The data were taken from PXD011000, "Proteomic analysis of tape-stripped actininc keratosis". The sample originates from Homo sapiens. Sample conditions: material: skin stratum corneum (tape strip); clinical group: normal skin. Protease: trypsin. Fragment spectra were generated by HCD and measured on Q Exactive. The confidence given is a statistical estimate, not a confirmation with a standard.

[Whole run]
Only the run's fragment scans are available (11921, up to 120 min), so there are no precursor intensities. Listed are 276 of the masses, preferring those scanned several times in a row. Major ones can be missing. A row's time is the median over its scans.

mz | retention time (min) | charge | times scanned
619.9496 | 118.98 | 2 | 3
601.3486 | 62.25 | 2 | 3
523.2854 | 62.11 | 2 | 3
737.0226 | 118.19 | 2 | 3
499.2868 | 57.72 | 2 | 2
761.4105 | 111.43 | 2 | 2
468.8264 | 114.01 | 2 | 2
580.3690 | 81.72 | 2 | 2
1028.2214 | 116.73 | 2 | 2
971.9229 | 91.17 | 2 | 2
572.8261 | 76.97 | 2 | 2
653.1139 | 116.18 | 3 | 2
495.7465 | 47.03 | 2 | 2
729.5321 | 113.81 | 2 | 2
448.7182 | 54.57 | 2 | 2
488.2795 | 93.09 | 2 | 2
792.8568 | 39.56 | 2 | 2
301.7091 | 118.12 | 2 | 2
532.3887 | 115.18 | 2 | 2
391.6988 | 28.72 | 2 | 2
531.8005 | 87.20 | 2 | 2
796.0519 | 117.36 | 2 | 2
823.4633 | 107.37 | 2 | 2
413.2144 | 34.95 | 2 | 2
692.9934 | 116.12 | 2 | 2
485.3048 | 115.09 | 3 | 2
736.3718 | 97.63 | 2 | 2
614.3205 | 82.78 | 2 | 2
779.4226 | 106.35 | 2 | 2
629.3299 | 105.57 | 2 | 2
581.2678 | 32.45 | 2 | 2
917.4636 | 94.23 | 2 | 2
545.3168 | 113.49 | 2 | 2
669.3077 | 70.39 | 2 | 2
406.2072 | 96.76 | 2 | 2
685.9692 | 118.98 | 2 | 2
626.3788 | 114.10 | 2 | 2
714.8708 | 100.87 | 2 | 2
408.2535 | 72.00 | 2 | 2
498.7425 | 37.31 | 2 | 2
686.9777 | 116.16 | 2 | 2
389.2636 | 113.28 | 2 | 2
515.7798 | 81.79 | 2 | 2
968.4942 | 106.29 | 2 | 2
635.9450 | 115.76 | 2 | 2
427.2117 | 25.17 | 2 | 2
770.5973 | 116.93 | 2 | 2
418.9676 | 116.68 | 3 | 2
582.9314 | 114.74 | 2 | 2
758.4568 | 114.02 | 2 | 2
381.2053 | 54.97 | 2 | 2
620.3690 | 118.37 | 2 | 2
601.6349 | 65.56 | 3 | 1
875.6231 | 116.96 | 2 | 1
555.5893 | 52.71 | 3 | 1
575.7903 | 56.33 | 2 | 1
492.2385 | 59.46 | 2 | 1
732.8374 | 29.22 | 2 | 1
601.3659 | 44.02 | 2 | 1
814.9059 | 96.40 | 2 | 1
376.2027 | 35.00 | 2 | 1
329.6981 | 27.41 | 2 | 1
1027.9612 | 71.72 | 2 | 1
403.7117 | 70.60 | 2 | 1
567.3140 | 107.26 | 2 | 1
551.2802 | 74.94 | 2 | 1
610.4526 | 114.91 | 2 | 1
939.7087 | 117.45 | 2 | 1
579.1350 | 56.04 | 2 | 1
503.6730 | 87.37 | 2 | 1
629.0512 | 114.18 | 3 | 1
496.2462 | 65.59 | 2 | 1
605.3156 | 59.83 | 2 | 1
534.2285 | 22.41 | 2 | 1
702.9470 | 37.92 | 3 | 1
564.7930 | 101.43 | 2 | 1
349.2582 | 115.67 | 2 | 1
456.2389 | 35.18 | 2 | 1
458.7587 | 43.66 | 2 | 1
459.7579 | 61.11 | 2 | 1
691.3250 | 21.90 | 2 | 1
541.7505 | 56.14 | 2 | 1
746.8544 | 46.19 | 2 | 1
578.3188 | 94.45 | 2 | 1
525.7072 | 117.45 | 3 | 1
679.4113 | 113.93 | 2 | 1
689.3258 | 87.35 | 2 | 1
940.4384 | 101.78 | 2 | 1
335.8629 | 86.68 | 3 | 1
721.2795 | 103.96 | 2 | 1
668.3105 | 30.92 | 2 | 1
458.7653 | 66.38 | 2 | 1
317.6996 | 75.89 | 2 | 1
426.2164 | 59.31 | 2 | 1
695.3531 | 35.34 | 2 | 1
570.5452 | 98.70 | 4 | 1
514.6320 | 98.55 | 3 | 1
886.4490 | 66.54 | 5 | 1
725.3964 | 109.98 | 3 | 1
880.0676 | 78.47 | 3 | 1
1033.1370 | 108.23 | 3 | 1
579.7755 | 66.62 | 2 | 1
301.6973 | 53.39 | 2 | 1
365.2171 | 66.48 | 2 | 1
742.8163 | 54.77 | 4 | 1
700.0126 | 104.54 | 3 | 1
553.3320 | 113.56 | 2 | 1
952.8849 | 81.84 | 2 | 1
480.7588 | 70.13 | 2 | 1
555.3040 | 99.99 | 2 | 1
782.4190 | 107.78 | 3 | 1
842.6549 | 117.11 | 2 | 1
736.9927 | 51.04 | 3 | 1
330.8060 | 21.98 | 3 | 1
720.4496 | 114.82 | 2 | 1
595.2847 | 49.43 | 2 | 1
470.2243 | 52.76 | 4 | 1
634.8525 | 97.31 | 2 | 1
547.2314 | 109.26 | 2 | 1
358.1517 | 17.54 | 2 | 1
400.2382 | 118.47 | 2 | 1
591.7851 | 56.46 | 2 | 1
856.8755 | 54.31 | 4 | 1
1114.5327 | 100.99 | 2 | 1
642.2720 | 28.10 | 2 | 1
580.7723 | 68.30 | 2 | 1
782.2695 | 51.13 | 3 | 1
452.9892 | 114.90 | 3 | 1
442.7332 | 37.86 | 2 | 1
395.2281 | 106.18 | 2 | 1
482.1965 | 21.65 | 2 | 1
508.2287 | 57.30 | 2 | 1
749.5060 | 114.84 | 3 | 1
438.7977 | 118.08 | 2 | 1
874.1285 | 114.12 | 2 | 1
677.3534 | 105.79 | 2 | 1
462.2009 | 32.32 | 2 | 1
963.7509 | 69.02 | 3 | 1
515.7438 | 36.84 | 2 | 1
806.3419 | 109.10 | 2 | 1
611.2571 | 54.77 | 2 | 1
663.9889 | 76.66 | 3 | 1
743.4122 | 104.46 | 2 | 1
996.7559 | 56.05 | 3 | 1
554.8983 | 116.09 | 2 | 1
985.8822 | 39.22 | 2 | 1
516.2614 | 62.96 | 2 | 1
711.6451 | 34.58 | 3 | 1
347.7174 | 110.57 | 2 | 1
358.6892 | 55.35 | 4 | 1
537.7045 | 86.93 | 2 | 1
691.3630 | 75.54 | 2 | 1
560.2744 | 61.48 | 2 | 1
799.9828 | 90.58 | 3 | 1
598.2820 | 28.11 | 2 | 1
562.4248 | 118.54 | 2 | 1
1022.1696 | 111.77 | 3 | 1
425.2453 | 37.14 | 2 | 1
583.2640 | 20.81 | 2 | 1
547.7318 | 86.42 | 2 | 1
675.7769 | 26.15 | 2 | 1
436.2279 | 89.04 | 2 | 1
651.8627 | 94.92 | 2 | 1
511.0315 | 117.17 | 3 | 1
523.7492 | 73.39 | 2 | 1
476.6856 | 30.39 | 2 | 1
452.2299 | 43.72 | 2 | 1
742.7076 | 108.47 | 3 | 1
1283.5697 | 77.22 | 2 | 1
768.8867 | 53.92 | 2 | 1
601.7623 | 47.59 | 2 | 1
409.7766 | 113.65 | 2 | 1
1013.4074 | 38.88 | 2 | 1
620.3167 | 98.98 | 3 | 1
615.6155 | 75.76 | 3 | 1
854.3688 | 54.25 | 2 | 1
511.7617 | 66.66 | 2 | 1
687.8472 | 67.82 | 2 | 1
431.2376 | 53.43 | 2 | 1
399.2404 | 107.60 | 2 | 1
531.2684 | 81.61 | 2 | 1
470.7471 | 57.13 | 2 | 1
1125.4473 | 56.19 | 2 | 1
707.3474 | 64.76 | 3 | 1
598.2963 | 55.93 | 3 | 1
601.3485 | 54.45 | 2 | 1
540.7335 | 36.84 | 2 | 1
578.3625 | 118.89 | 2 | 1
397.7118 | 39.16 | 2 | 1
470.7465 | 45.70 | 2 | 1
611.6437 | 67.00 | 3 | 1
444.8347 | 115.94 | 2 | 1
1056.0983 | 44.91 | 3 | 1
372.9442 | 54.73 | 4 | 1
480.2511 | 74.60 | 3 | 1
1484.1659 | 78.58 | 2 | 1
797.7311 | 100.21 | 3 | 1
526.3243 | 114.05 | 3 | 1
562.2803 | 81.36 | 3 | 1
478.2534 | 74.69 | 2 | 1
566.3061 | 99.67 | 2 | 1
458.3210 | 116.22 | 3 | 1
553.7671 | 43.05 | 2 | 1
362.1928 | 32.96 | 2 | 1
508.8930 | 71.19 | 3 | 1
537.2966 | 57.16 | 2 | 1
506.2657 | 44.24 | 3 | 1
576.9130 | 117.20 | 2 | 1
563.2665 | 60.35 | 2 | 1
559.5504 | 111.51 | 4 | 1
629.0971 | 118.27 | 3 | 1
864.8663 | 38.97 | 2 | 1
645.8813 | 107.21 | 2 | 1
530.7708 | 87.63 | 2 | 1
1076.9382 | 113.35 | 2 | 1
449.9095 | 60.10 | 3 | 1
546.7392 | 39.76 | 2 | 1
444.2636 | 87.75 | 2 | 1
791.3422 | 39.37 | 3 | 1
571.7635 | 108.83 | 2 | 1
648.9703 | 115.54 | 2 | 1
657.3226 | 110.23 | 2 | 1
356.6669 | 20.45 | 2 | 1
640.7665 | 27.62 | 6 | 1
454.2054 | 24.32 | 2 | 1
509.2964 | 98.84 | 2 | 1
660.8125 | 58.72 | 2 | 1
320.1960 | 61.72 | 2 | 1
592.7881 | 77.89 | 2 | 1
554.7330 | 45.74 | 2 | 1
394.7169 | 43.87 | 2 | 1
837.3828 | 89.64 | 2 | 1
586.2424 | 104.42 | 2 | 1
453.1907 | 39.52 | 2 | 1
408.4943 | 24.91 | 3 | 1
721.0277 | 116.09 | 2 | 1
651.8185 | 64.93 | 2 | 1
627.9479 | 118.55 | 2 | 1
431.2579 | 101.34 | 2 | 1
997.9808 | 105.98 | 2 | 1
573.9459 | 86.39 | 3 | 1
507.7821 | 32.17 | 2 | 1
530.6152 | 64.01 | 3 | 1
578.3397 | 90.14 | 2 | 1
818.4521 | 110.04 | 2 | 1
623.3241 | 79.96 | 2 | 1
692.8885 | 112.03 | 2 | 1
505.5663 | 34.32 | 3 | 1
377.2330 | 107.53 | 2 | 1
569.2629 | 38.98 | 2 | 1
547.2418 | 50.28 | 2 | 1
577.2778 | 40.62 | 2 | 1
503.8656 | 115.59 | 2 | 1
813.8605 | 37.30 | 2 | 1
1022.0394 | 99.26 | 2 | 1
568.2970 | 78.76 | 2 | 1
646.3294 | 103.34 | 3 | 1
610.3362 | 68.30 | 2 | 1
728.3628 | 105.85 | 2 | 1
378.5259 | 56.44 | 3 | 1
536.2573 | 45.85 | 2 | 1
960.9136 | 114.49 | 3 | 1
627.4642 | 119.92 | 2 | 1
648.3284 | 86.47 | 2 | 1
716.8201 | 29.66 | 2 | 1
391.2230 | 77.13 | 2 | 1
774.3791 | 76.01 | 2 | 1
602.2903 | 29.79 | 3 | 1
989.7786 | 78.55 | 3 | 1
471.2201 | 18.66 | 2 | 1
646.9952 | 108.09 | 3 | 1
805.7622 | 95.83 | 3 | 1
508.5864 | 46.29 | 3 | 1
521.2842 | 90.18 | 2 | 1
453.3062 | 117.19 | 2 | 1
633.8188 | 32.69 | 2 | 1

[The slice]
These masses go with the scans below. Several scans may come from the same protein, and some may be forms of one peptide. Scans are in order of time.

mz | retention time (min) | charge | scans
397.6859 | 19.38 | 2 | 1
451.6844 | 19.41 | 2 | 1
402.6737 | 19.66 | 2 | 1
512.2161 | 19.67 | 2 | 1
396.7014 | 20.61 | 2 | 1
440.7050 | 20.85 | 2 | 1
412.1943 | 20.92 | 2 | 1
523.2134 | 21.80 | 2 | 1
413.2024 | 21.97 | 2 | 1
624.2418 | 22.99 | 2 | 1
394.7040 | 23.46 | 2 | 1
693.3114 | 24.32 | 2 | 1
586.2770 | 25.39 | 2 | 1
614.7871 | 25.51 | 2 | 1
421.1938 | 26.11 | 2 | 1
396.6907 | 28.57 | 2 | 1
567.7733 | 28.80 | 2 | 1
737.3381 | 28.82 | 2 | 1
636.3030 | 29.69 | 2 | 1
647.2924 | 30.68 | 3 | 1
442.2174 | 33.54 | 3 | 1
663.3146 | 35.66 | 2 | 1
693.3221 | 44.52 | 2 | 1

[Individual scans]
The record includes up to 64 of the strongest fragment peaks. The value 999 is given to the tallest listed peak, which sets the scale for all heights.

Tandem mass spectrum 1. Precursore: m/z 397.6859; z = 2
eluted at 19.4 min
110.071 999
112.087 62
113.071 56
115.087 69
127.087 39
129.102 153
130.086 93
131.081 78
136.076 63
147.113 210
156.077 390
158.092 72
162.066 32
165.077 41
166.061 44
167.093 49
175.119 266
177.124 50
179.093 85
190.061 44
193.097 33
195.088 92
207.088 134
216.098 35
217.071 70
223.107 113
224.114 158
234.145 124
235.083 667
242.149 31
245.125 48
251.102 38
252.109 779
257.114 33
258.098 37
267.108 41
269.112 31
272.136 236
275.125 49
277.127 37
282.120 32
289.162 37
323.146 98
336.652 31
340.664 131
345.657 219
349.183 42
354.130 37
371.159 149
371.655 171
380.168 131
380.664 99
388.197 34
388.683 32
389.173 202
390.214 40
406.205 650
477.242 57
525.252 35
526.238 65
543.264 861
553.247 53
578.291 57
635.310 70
Sequence: NHHGSSR, confident, 98%
Protein: Filaggrin (FLG, P20930)
Annotated peaks: 175.119 y1, 349.183 y3, 406.205 y4, 543.264 y5, 272.136 y5++, 340.664 y6++, 252.109 b2, 158.092 y1-NH3, 245.125 y2-NH3, 388.197 y4-H2O, 525.252 y5-H2O, 526.238 y5-NH3, 235.083 b2-NH3, 371.159 b3-H2O, 224.114 a2, 388.683 precursor-H2O++, 167.093 internal-HG-CO, 195.088 internal-HG, 275.125 internal-HH, 282.120 internal-HGS, 110.071 immonium H, 112.087 immonium R-NH3

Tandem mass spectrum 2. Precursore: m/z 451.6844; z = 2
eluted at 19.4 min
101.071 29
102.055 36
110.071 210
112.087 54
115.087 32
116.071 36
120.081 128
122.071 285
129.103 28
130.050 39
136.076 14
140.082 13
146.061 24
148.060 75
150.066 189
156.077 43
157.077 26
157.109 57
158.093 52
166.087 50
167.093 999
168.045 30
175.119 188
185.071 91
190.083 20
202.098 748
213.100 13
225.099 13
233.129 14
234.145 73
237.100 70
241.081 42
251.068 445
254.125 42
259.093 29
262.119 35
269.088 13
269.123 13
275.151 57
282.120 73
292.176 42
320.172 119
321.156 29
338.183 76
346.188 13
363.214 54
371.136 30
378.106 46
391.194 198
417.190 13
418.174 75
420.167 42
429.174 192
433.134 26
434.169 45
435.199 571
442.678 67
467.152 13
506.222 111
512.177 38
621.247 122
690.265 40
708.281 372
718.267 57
Sequence: H(+57.02)SDDSER, tentative, 55% or (+57.02)-HSDDSER, doubtful, 35%
The peaks do not settle the modification site.
Protein: Filaggrin (FLG, P20930)
Annotated peaks under the best match: 175.119 y1, 391.194 y3, 506.222 y4, 621.247 y5, 708.281 y6, 282.120 b2, 512.177 b4, 157.109 y1-H2O, 158.093 y1-NH3, 690.265 y6-H2O, 167.093 a1, 254.125 a2, 442.678 precursor-H2O++, 102.055 immonium E, 110.071 immonium H, 112.087 immonium R-NH3

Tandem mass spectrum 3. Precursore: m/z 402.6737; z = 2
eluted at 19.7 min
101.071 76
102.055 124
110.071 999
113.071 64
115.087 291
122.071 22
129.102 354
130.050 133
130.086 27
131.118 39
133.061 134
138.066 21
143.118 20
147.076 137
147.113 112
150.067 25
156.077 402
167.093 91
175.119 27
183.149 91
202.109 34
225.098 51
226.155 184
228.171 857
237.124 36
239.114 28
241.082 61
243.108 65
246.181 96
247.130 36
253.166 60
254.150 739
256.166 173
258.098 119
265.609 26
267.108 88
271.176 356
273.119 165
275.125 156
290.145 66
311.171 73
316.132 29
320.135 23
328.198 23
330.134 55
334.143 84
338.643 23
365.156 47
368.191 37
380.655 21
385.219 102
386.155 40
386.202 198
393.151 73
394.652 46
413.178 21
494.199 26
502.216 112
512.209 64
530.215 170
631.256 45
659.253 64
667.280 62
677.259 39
Sequence: HHEASSH, confident, 98%
Protein: Filaggrin (FLG, P20930)
Annotated peaks: 156.077 y1, 243.108 y2, 330.134 y3, 530.215 y5, 265.609 y5++, 667.280 y6, 334.143 y6++, 275.125 b2, 138.066 y1-H2O, 225.098 y2-H2O, 512.209 y5-H2O, 386.155 b3-H2O, 631.256 b6-H2O, 316.132 b6-H2O++, 247.130 a2, 102.055 immonium E, 110.071 immonium H

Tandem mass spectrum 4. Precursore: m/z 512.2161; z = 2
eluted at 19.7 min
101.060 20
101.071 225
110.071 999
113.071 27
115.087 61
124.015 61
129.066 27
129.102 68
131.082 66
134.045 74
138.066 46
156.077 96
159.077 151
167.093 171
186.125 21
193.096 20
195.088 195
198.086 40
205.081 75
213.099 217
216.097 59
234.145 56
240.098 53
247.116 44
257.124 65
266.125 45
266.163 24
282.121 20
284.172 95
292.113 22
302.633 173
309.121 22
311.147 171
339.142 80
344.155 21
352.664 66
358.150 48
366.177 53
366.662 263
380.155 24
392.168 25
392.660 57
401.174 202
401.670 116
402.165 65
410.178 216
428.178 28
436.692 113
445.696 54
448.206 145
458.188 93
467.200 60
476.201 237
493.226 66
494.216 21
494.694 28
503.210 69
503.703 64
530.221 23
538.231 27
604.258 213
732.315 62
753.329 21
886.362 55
Sequence: HGSGHQQSAD, confident, 99%
Protein: Filaggrin (FLG, P20930)
Annotated peaks: 134.045 y1, 205.081 y2, 292.113 y3, 886.362 y9, 195.088 b2, 282.121 b3, 339.142 b4, 476.201 b5, 604.258 b6, 302.633 b6++, 732.315 b7, 366.662 b7++, 410.178 b8++, 445.696 b9++, 402.165 y4-H2O, 530.221 y5-H2O, 458.188 b5-H2O, 358.150 b7-NH3++, 401.174 b8-H2O++, 436.692 b9-H2O++, 167.093 a2, 311.147 a4, 448.206 a5, 503.210 precursor-H2O++, 503.703 precursor-NH3++, 131.082 internal-SA-CO, 159.077 internal-SA, 198.086 internal-QS-H2O, 216.097 internal-QS, 257.124 internal-QQ, 266.125 internal-HQ, 344.155 internal-QQS, 101.071 immonium Q, 110.071 immonium H

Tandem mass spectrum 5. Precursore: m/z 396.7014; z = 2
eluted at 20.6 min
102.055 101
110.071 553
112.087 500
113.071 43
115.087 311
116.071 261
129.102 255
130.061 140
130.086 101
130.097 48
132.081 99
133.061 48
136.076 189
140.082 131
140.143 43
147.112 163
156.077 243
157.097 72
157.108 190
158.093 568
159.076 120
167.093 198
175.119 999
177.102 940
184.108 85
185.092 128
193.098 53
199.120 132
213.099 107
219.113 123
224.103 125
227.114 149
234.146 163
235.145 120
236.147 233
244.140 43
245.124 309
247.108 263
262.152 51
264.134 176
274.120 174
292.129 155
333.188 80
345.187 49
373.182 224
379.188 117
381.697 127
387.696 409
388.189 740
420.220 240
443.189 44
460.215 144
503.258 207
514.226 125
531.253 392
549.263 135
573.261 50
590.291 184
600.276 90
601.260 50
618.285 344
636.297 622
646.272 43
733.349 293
Sequence: RSESASR, confident, 99%
Protein: Filaggrin (FLG, P20930)
Annotated peaks: 175.119 y1, 262.152 y2, 333.188 y3, 420.220 y4, 549.263 y5, 636.297 y6, 244.140 b2, 373.182 b3, 460.215 b4, 531.253 b5, 618.285 b6, 157.108 y1-H2O, 158.093 y1-NH3, 245.124 y2-NH3, 227.114 b2-NH3, 443.189 b4-NH3, 514.226 b5-NH3, 600.276 b6-H2O, 601.260 b6-NH3, 345.187 a3, 503.258 a5, 590.291 a6, 387.696 precursor-H2O++, 388.189 precursor-NH3++, 159.076 internal-SA, 102.055 immonium E, 112.087 immonium R-NH3

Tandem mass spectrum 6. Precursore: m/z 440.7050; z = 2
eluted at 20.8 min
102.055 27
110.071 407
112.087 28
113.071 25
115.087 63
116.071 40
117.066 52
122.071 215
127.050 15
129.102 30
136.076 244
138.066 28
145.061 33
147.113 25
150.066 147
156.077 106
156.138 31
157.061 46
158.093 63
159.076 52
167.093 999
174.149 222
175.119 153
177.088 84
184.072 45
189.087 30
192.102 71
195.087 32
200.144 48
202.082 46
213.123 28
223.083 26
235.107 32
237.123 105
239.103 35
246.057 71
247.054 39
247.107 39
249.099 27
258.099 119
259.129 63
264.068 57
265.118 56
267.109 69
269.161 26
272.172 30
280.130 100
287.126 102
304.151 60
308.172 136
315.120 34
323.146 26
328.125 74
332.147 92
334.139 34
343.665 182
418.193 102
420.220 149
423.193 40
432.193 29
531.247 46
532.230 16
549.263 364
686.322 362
Sequence: (+57.02)-HHEASSR, leaning, 65% or H(+57.02)HEASSR, doubtful, 25%
The peaks do not settle the modification site.
Protein: Filaggrin (FLG, P20930)
Annotated peaks under the best match: 175.119 y1, 420.220 y4, 549.263 y5, 686.322 y6, 343.665 y6++, 195.087 b1, 332.147 b2, 532.230 b4, 158.093 y1-NH3, 167.093 a1, 304.151 a2, 432.193 precursor-NH3++, 159.076 internal-AS, 249.099 internal-HE-H2O, 267.109 internal-HE, 102.055 immonium E, 110.071 immonium H, 112.087 immonium R-NH3

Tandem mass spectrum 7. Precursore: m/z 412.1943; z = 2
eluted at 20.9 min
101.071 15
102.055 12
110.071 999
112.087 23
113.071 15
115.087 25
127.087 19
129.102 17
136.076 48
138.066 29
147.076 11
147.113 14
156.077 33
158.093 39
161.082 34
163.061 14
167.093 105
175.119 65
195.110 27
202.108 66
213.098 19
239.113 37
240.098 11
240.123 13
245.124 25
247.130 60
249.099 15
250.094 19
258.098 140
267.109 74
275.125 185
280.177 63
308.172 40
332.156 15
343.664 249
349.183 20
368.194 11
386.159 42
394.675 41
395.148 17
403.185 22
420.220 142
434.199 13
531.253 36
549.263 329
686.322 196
Sequence: HHEASSR, confident, 99%
Protein: Filaggrin (FLG, P20930)
Annotated peaks: 175.119 y1, 349.183 y3, 420.220 y4, 549.263 y5, 686.322 y6, 343.664 y6++, 275.125 b2, 158.093 y1-NH3, 245.124 y2-NH3, 332.156 y3-NH3, 531.253 y5-H2O, 386.159 b3-H2O, 247.130 a2, 403.185 precursor-H2O++, 239.113 internal-HE-CO, 249.099 internal-HE-H2O, 267.109 internal-HE, 102.055 immonium E, 110.071 immonium H, 112.087 immonium R-NH3

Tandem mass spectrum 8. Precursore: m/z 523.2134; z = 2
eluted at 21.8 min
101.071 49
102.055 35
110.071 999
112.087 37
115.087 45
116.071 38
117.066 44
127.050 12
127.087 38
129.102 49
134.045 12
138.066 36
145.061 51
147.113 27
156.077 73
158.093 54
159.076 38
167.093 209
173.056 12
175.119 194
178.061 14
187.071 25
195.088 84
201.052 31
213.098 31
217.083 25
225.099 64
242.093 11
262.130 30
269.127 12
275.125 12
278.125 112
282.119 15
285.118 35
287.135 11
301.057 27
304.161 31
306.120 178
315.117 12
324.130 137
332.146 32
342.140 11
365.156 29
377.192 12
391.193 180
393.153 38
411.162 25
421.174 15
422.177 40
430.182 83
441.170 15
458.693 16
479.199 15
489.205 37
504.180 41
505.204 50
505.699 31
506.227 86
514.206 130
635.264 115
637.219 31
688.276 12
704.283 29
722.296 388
Sequence: EGHSEDSER, confident, 99%
Protein: Filaggrin (FLG, P20930)
Annotated peaks: 175.119 y1, 304.161 y2, 391.193 y3, 635.264 y5, 722.296 y6, 430.182 y7++, 458.693 y8++, 187.071 b2, 324.130 b3, 411.162 b4, 158.093 y1-NH3, 287.135 y2-NH3, 704.283 y6-H2O, 421.174 y7-H2O++, 306.120 b3-H2O, 393.153 b4-H2O, 637.219 b6-H2O, 102.055 a1, 159.076 a2, 514.206 precursor-H2O++, 167.093 internal-GH-CO, 195.088 internal-GH, 217.083 internal-SE, 225.099 internal-HS, 282.119 internal-GHS, 110.071 immonium H, 112.087 immonium R-NH3

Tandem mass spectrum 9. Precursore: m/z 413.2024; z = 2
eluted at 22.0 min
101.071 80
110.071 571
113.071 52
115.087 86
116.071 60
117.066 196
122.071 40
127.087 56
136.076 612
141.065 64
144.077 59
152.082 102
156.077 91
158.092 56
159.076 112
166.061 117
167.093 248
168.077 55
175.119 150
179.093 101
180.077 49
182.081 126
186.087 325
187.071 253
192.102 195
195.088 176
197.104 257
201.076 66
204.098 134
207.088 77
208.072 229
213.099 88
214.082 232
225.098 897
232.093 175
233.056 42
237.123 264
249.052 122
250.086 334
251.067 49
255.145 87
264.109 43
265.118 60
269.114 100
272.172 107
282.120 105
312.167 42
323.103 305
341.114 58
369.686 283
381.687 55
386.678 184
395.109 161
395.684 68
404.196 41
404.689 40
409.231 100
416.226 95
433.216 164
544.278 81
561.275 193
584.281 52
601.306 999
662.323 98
Sequence: SHGQSGPR, confident, 99%
Protein: Filaggrin (FLG, P20930)
Annotated peaks: 175.119 y1, 272.172 y2, 416.226 y4, 601.306 y6, 369.686 y7++, 225.098 b2, 282.120 b3, 158.092 y1-NH3, 255.145 y2-NH3, 312.167 y3-NH3, 584.281 y6-NH3, 207.088 b2-H2O, 264.109 b3-H2O, 197.104 a2, 404.196 precursor-H2O++, 404.689 precursor-NH3++, 101.071 immonium Q, 110.071 immonium H

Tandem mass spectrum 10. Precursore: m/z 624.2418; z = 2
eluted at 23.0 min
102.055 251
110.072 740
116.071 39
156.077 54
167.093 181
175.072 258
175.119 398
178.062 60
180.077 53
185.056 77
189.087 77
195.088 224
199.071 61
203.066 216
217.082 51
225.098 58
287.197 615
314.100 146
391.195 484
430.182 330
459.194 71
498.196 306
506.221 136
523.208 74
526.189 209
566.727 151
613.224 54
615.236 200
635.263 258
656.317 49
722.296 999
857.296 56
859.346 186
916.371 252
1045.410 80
Relative to scan 8, this peptide measures about 202.06 Da heavier. The peaks in common include scan 8's y1, y3, y5, y6 and y7++. Shifted by that mass: that scan's b3 to 526.189 (b5 here), b4 to 613.224 (b6 here), y2 to 506.221 (y4 here).
Sequence: DSEGHSEDSER, confident, 99%
Protein: Filaggrin (FLG, P20930)
Annotated peaks: 175.119 y1, 391.195 y3, 506.221 y4, 635.263 y5, 722.296 y6, 859.346 y7, 430.182 y7++, 916.371 y8, 1045.410 y9, 523.208 y9++, 566.727 y10++, 203.066 b2, 526.189 b5, 613.224 b6, 857.296 b8, 185.056 b2-H2O, 314.100 b3-H2O, 175.072 a2, 498.196 a5, 615.236 precursor-H2O++, 167.093 internal-GH-CO, 189.087 internal-SE-CO, 195.088 internal-GH, 199.071 internal-SE-H2O, 217.082 internal-SE, 225.098 internal-HS, 102.055 immonium E, 110.072 immonium H

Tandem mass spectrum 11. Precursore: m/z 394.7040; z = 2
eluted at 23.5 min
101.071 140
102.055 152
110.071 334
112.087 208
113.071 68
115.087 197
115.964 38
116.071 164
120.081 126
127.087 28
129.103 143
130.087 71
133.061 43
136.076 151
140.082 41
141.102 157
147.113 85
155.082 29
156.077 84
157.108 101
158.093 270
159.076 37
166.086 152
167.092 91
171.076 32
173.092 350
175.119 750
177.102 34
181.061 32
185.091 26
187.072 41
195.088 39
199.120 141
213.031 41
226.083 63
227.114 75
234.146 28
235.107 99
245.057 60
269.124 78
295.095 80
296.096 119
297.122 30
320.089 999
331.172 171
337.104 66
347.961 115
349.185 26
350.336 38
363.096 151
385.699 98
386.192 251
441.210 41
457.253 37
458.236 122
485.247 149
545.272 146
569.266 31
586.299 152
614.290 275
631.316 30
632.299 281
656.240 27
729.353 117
Sequence: RSSPGER, confident, 99%
Protein: Filaggrin (FLG, P20930) (or a close relative)
Annotated peaks: 175.119 y1, 458.236 y4, 545.272 y5, 632.299 y6, 331.172 b3, 485.247 b5, 614.290 b6, 157.108 y1-H2O, 158.093 y1-NH3, 441.210 y4-NH3, 227.114 b2-NH3, 457.253 a5, 586.299 a6, 385.699 precursor-H2O++, 386.192 precursor-NH3++, 102.055 immonium E, 112.087 immonium R-NH3

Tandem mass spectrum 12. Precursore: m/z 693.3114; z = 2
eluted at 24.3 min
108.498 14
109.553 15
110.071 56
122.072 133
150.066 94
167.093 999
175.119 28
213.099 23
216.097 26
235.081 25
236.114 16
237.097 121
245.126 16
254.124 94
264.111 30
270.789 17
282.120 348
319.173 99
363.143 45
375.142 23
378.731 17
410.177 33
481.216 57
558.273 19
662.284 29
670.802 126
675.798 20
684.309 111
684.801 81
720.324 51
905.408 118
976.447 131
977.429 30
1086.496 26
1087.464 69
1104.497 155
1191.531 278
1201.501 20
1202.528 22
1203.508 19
Sequence: H(+57.02)SQAGQGQSEGSR, leaning, 65% or (+57.02)-HSQAGQGQSEGSR, doubtful, 25%
The peaks do not settle the modification site.
Protein: Filaggrin (FLG, P20930)
Annotated peaks under the best match: 175.119 y1, 319.173 y3, 720.324 y7, 905.408 y9, 976.447 y10, 1104.497 y11, 1191.531 y12, 282.120 b2, 410.177 b3, 481.216 b4, 245.126 y2-NH3, 1086.496 y11-H2O, 264.111 b2-H2O, 167.093 a1, 254.124 a2, 684.309 precursor-H2O++, 684.801 precursor-NH3++, 216.097 internal-SQ, 110.071 immonium H

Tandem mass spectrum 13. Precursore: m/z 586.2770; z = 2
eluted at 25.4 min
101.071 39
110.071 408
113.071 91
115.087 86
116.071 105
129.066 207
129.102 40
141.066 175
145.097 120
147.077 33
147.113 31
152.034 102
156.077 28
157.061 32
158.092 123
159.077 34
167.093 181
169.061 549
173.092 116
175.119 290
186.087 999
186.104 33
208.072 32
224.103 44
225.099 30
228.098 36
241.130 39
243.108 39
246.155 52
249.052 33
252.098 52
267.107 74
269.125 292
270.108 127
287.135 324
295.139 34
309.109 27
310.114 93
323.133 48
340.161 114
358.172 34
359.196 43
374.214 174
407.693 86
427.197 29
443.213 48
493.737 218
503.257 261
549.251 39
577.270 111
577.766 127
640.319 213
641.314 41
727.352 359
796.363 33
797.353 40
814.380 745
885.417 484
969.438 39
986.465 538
Sequence: GQTASSHEQAR, confident, 99%
Protein: Filaggrin (FLG, P20930)
Annotated peaks: 175.119 y1, 246.155 y2, 374.214 y3, 503.257 y4, 640.319 y5, 727.352 y6, 814.380 y7, 407.693 y7++, 885.417 y8, 443.213 y8++, 986.465 y9, 493.737 y9++, 186.087 b2, 287.135 b3, 358.172 b4, 796.363 y7-H2O, 797.353 y7-NH3, 969.438 y9-NH3, 549.251 y10-NH3++, 169.061 b2-NH3, 269.125 b3-H2O, 270.108 b3-NH3, 340.161 b4-H2O, 427.197 b5-H2O, 158.092 a2, 577.270 precursor-H2O++, 577.766 precursor-NH3++, 141.066 internal-AS-H2O, 145.097 internal-TA-CO, 159.077 internal-AS, 173.092 internal-TA, 225.099 internal-SH, 267.107 internal-HE, 101.071 immonium Q, 110.071 immonium H

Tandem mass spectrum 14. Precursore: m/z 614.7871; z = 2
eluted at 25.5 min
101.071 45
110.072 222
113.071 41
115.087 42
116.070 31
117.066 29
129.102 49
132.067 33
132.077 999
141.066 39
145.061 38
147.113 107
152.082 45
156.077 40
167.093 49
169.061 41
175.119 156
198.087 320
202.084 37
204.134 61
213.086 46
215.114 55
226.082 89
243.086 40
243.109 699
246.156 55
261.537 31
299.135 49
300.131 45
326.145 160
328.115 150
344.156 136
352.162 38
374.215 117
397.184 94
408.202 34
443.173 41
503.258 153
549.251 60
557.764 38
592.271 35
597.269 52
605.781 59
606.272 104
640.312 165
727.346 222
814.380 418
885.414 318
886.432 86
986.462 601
Sequence: SGQAASSHEQAR, confident, 99%
Protein: Filaggrin (FLG, P20930)
Annotated peaks: 175.119 y1, 246.156 y2, 374.215 y3, 503.258 y4, 640.312 y5, 727.346 y6, 814.380 y7, 885.414 y8, 145.061 b2, 344.156 b4, 326.145 b4-H2O, 397.184 b5-H2O, 117.066 a2, 605.781 precursor-H2O++, 606.272 precursor-NH3++, 101.071 immonium Q, 110.072 immonium H

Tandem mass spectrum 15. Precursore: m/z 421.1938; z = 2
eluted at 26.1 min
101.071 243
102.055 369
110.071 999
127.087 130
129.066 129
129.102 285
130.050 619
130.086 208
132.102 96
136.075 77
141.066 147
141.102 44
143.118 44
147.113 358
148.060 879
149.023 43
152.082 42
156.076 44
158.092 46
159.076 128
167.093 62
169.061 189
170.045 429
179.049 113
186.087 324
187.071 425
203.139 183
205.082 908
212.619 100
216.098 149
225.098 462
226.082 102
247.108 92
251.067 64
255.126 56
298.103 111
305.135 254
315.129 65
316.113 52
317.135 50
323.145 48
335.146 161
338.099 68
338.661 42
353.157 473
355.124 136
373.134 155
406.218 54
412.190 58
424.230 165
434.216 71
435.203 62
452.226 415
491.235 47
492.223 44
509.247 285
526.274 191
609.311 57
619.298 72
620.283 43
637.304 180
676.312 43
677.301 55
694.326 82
Sequence: HSQVGQGE, confident, 99%
Protein: Filaggrin (FLG, P20930)
Annotated peaks: 148.060 y1, 205.082 y2, 225.098 b2, 353.157 b3, 452.226 b4, 509.247 b5, 255.126 b5++, 637.304 b6, 694.326 b7, 130.050 y1-H2O, 187.071 y2-H2O, 315.129 y3-H2O, 316.113 y3-NH3, 373.134 y4-NH3, 335.146 b3-H2O, 434.216 b4-H2O, 435.203 b4-NH3, 491.235 b5-H2O, 492.223 b5-NH3, 619.298 b6-H2O, 620.283 b6-NH3, 676.312 b7-H2O, 677.301 b7-NH3, 338.661 b7-H2O++, 424.230 a4, 609.311 a6, 412.190 precursor-H2O++, 158.092 internal-GQ-CO, 186.087 internal-GQ, 216.098 internal-SQ, 101.071 immonium Q, 102.055 immonium E, 110.071 immonium H

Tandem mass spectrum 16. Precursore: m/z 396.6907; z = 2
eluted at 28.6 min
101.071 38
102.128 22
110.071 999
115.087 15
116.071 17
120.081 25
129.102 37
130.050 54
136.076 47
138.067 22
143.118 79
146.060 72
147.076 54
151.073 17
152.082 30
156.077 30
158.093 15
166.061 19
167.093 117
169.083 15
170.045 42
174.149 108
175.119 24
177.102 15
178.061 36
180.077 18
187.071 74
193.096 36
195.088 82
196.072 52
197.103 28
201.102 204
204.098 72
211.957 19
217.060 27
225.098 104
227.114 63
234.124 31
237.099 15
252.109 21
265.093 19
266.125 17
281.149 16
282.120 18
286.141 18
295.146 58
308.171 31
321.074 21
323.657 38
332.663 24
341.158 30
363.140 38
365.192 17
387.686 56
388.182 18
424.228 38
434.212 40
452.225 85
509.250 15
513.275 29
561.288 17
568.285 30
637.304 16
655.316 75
Sequence: HSGIGHGQ, confident, 98%
Protein: Filaggrin (FLG, P20930)
Annotated peaks: 147.076 y1, 204.098 y2, 341.158 y3, 568.285 y6, 655.316 y7, 225.098 b2, 282.120 b3, 452.225 b5, 295.146 b6++, 323.657 b7++, 130.050 y1-NH3, 187.071 y2-NH3, 637.304 y7-H2O, 434.212 b5-H2O, 286.141 b6-H2O++, 197.103 a2, 424.228 a5, 387.686 precursor-H2O++, 388.182 precursor-NH3++, 167.093 internal-GH-CO, 195.088 internal-GH, 252.109 internal-GHG, 308.171 internal-IGH, 365.192 internal-GIGH, 101.071 immonium Q, 110.071 immonium H

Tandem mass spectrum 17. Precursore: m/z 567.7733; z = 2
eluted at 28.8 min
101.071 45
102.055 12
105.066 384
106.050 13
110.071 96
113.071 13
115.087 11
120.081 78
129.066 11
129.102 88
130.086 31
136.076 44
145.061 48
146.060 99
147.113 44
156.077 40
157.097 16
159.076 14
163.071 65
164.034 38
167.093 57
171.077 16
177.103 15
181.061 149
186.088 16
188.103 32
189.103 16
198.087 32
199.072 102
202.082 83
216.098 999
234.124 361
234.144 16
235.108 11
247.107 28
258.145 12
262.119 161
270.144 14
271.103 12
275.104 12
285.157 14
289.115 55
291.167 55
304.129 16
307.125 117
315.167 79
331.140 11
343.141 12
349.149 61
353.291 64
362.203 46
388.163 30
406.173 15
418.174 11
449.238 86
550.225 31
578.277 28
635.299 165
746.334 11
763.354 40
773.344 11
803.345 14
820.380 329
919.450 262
Sequence: SQVGQGESAGSK, confident, 99%
Protein: Filaggrin (FLG, P20930)
Annotated peaks: 147.113 y1, 234.144 y2, 291.167 y3, 362.203 y4, 449.238 y5, 578.277 y6, 635.299 y7, 763.354 y8, 820.380 y9, 919.450 y10, 216.098 b2, 315.167 b3, 773.344 b8, 129.102 y1-H2O, 130.086 y1-NH3, 746.334 y8-NH3, 803.345 y9-NH3, 198.087 b2-H2O, 199.072 b2-NH3, 188.103 a2, 129.066 internal-AG, 145.061 internal-GS, 157.097 internal-VG, 159.076 internal-SA, 186.088 internal-GQ, 285.157 internal-QVG, 101.071 immonium Q, 102.055 immonium E

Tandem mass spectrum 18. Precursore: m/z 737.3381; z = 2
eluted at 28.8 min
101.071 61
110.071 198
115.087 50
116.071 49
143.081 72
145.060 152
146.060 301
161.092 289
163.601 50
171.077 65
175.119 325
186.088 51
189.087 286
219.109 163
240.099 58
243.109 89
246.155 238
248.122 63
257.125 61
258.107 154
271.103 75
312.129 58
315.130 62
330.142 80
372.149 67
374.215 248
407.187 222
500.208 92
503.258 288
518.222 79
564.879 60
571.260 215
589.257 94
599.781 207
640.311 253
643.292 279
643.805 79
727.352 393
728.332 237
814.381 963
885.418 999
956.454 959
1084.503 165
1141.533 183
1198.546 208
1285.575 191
Sequence: TSSGGQAASSHEQAR, confident, 99%
Protein: Filaggrin (FLG, P20930)
Annotated peaks: 175.119 y1, 246.155 y2, 374.215 y3, 503.258 y4, 640.311 y5, 727.352 y6, 814.381 y7, 885.418 y8, 956.454 y9, 1084.503 y10, 1141.533 y11, 1198.546 y12, 599.781 y12++, 1285.575 y13, 643.292 y13++, 189.087 b2, 518.222 b6, 589.257 b7, 171.077 b2-H2O, 258.107 b3-H2O, 315.130 b4-H2O, 372.149 b5-H2O, 500.208 b6-H2O, 161.092 a2, 248.122 a3, 728.332 precursor-H2O++, 115.087 internal-AA-CO, 143.081 internal-AA, 145.060 internal-SG, 186.088 internal-GQ, 243.109 internal-GGQ, 257.125 internal-GQA, 312.129 internal-SSH, 330.142 internal-SGGQ, 101.071 immonium Q, 110.071 immonium H

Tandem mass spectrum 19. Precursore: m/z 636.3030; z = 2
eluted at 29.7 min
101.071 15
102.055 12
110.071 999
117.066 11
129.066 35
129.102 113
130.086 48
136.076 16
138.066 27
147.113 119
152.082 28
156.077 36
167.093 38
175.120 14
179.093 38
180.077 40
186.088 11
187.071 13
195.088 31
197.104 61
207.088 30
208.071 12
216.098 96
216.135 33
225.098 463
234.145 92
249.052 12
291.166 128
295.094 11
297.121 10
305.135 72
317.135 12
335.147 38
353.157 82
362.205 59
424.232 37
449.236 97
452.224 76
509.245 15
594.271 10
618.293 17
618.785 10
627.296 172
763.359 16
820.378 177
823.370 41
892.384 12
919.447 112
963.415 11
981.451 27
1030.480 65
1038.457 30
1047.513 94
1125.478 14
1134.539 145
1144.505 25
Compared with scan 17, the neutral mass is about 137.06 Da heavier. Shared peaks include scan 17's y1, y2, y3, y4, y5, y8, y9 and y10. Shifted by that mass: that scan's b2 to 353.157 (b3 here), b3 to 452.224 (b4 here).
Sequence: HSQVGQGESAGSK, confident, 99%
Protein: Filaggrin (FLG, P20930)
Annotated peaks: 147.113 y1, 234.145 y2, 291.166 y3, 362.205 y4, 449.236 y5, 763.359 y8, 820.378 y9, 919.447 y10, 1047.513 y11, 1134.539 y12, 225.098 b2, 353.157 b3, 452.224 b4, 509.245 b5, 823.370 b8, 1038.457 b11, 129.102 y1-H2O, 130.086 y1-NH3, 216.135 y2-H2O, 1030.480 y11-NH3, 207.088 b2-H2O, 335.147 b3-H2O, 892.384 b9-H2O, 197.104 a2, 424.232 a4, 627.296 precursor-H2O++, 129.066 internal-AG, 186.088 internal-GQ, 187.071 internal-GE, 216.098 internal-SQ, 101.071 immonium Q, 102.055 immonium E, 110.071 immonium H

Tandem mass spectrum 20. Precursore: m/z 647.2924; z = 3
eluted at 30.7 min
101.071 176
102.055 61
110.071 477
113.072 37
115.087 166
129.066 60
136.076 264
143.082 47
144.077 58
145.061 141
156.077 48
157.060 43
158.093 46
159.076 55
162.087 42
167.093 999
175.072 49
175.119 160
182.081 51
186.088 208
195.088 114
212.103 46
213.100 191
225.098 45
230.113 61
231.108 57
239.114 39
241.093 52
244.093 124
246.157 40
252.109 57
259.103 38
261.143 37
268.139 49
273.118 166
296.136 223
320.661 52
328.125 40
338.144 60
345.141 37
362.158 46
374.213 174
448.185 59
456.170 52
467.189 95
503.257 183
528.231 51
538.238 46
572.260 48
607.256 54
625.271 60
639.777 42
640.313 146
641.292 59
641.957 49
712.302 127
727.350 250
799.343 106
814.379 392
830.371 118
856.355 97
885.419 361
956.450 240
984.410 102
Compared with scan 14, the neutral mass is about 711.30 Da heavier. Shared peaks include that scan's y1, y2, y3, y4, y5, y6, y7 and y8. Moved by the same mass: scan 14's b2 to 856.355 (b8 here).
Sequence: (+57.02)-HTQNSSSGQAASSHEQAR, tentative, 60% or H(+57.02)TQNSSSGQAASSHEQAR, doubtful, 30%
The peaks do not settle the modification site.
Protein: Filaggrin (FLG, P20930)
Annotated peaks under the best match: 175.119 y1, 246.157 y2, 374.213 y3, 503.257 y4, 640.313 y5, 320.661 y5++, 727.350 y6, 814.379 y7, 885.419 y8, 956.450 y9, 195.088 b1, 296.136 b2, 538.238 b4, 625.271 b5, 712.302 b6, 799.343 b7, 856.355 b8, 984.410 b9, 528.231 b10++, 607.256 b12++, 158.093 y1-NH3, 167.093 a1, 268.139 a2, 641.292 precursor-H2O+++, 115.087 internal-AA-CO, 143.082 internal-AA, 145.061 internal-SG, 157.060 internal-SS-H2O, 159.076 internal-AS, 175.072 internal-SS, 186.088 internal-GQ, 212.103 internal-TQ-H2O, 225.098 internal-SH, 230.113 internal-TQ, 273.118 internal-SGQ, 101.071 immonium Q, 102.055 immonium E, 110.071 immonium H

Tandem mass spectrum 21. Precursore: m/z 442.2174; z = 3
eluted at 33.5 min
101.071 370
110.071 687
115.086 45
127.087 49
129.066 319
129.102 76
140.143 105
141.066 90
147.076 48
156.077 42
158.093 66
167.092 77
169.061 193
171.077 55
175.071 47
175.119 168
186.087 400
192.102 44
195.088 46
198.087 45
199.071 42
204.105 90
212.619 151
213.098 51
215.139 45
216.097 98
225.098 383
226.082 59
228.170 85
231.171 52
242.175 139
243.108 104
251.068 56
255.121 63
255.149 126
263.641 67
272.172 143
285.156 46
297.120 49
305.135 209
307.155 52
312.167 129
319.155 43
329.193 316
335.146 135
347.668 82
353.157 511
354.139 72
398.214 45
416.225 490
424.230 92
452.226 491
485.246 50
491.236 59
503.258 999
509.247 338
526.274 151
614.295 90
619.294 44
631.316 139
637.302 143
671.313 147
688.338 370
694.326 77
Sequence: HSQVGQGQSSGPR, confident, 99%
Protein: Filaggrin (FLG, P20930)
Annotated peaks: 175.119 y1, 272.172 y2, 329.193 y3, 416.225 y4, 503.258 y5, 631.316 y6, 688.338 y7, 225.098 b2, 353.157 b3, 452.226 b4, 509.247 b5, 637.302 b6, 319.155 b6++, 694.326 b7, 347.668 b7++, 158.093 y1-NH3, 312.167 y3-NH3, 398.214 y4-H2O, 485.246 y5-H2O, 614.295 y6-NH3, 307.155 y6-H2O++, 671.313 y7-NH3, 335.146 b3-H2O, 491.236 b5-H2O, 619.294 b6-H2O, 424.230 a4, 147.076 internal-SS-CO, 175.071 internal-SS, 186.087 internal-GQ, 198.087 internal-SQ-H2O, 216.097 internal-SQ, 243.108 internal-GQG, 285.156 internal-QVG, 101.071 immonium Q, 110.071 immonium H

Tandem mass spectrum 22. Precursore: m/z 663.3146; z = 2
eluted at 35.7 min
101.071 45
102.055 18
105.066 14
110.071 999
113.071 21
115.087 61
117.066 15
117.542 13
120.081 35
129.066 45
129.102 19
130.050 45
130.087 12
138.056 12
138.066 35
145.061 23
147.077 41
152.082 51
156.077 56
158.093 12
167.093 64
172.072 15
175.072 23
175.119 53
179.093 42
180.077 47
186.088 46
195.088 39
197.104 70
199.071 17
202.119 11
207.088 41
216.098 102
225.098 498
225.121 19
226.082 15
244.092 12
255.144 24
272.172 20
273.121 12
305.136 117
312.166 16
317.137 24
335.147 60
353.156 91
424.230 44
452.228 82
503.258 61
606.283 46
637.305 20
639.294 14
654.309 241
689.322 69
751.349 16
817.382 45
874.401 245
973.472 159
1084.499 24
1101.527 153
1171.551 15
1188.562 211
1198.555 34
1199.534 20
Compared with scan 21, the neutral mass is about 0.98 Da heavier. Recurring here: scan 21's b2, b3, b4, b6, y1, y2 and y5. Moved by the same mass: that scan's y7 to 689.322.
Sequence: HSQVGQGQ(+0.98)SSGPR, confident, 98%
Protein: Filaggrin (FLG, P20930)
Annotated peaks: 175.119 y1, 272.172 y2, 503.258 y5, 689.322 y7, 817.382 y8, 874.401 y9, 973.472 y10, 1101.527 y11, 1188.562 y12, 225.098 b2, 353.156 b3, 452.228 b4, 637.305 b6, 158.093 y1-NH3, 255.144 y2-NH3, 312.166 y3-NH3, 1084.499 y11-NH3, 207.088 b2-H2O, 335.147 b3-H2O, 197.104 a2, 424.230 a4, 654.309 precursor-H2O++, 117.066 internal-SG-CO, 145.061 internal-SG, 147.077 internal-SS-CO, 175.072 internal-SS, 186.088 internal-GQ, 216.098 internal-SQ, 101.071 immonium Q, 110.071 immonium H

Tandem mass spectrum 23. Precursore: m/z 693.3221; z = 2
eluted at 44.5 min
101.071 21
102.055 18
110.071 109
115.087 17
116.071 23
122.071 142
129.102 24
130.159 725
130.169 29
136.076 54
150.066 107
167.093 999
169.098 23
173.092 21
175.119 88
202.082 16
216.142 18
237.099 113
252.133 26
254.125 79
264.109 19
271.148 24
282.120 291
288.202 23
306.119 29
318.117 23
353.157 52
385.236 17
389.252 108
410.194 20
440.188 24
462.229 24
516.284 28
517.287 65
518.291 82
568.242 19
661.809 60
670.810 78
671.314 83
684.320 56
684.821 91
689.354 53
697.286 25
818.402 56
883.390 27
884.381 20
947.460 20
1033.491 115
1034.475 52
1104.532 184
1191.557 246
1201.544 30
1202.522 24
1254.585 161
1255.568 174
Sequence: H(+57.02)SASQEGQDTIR, tentative, 45% or (+57.02)-HSASQEGQDTIR, tentative, 45%
The peaks do not settle the modification site.
Protein: Filaggrin (FLG, P20930)
Annotated peaks under the best match: 175.119 y1, 288.202 y2, 389.252 y3, 689.354 y6, 818.402 y7, 1033.491 y9, 1104.532 y10, 1191.557 y11, 282.120 b2, 353.157 b3, 440.188 b4, 568.242 b5, 697.286 b6, 264.109 b2-H2O, 167.093 a1, 254.125 a2, 684.320 precursor-H2O++, 684.821 precursor-NH3++, 101.071 immonium Q, 102.055 immonium E, 110.071 immonium H

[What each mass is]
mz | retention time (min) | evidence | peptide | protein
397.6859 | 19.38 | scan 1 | NHHGSSR | FLG
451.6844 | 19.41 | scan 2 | H(+57.02)SDDSER (site uncertain) | FLG
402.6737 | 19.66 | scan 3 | HHEASSH | FLG
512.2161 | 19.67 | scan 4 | HGSGHQQSAD | FLG
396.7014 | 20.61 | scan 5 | RSESASR | FLG
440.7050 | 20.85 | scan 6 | (+57.02)-HHEASSR (site uncertain) | FLG
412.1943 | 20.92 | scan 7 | HHEASSR | FLG
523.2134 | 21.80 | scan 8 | EGHSEDSER | FLG
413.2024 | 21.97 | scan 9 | SHGQSGPR | FLG
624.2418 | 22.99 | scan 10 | DSEGHSEDSER | FLG
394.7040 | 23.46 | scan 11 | RSSPGER | FLG (or a close relative)
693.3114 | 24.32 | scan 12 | H(+57.02)SQAGQGQSEGSR (site uncertain) | FLG
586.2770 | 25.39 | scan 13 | GQTASSHEQAR | FLG
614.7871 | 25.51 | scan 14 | SGQAASSHEQAR | FLG
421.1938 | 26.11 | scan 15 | HSQVGQGE | FLG
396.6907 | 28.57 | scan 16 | HSGIGHGQ | FLG
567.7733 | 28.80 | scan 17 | SQVGQGESAGSK | FLG
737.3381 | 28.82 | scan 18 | TSSGGQAASSHEQAR | FLG
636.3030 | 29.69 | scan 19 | HSQVGQGESAGSK | FLG
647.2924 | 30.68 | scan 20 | (+57.02)-HTQNSSSGQAASSHEQAR (site uncertain) | FLG
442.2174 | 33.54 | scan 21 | HSQVGQGQSSGPR | FLG
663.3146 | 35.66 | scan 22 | HSQVGQGQ(+0.98)SSGPR | FLG
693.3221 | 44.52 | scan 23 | H(+57.02)SASQEGQDTIR (site uncertain) | FLG

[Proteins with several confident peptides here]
- Scans 1, 2, 3, 4, 5, 6, 7, 8, 9, 10, 11, 12, 13, 14, 15, 16, 17, 18, 19, 20, 21, 22 and 23: 21 peptides of Filaggrin (FLG, P20930). These scans cover residues 302-312, 367-393, 506-517, 600-612, 684-701, 913-919, 925-937, 1012-1026, 1279-1285, 1293-1299, 1531-1538, 1573-1585, 1610-1616, 1885-1891 and 2019-2026 of its 4061 residues. 1 of the peptides could also come from a close relative.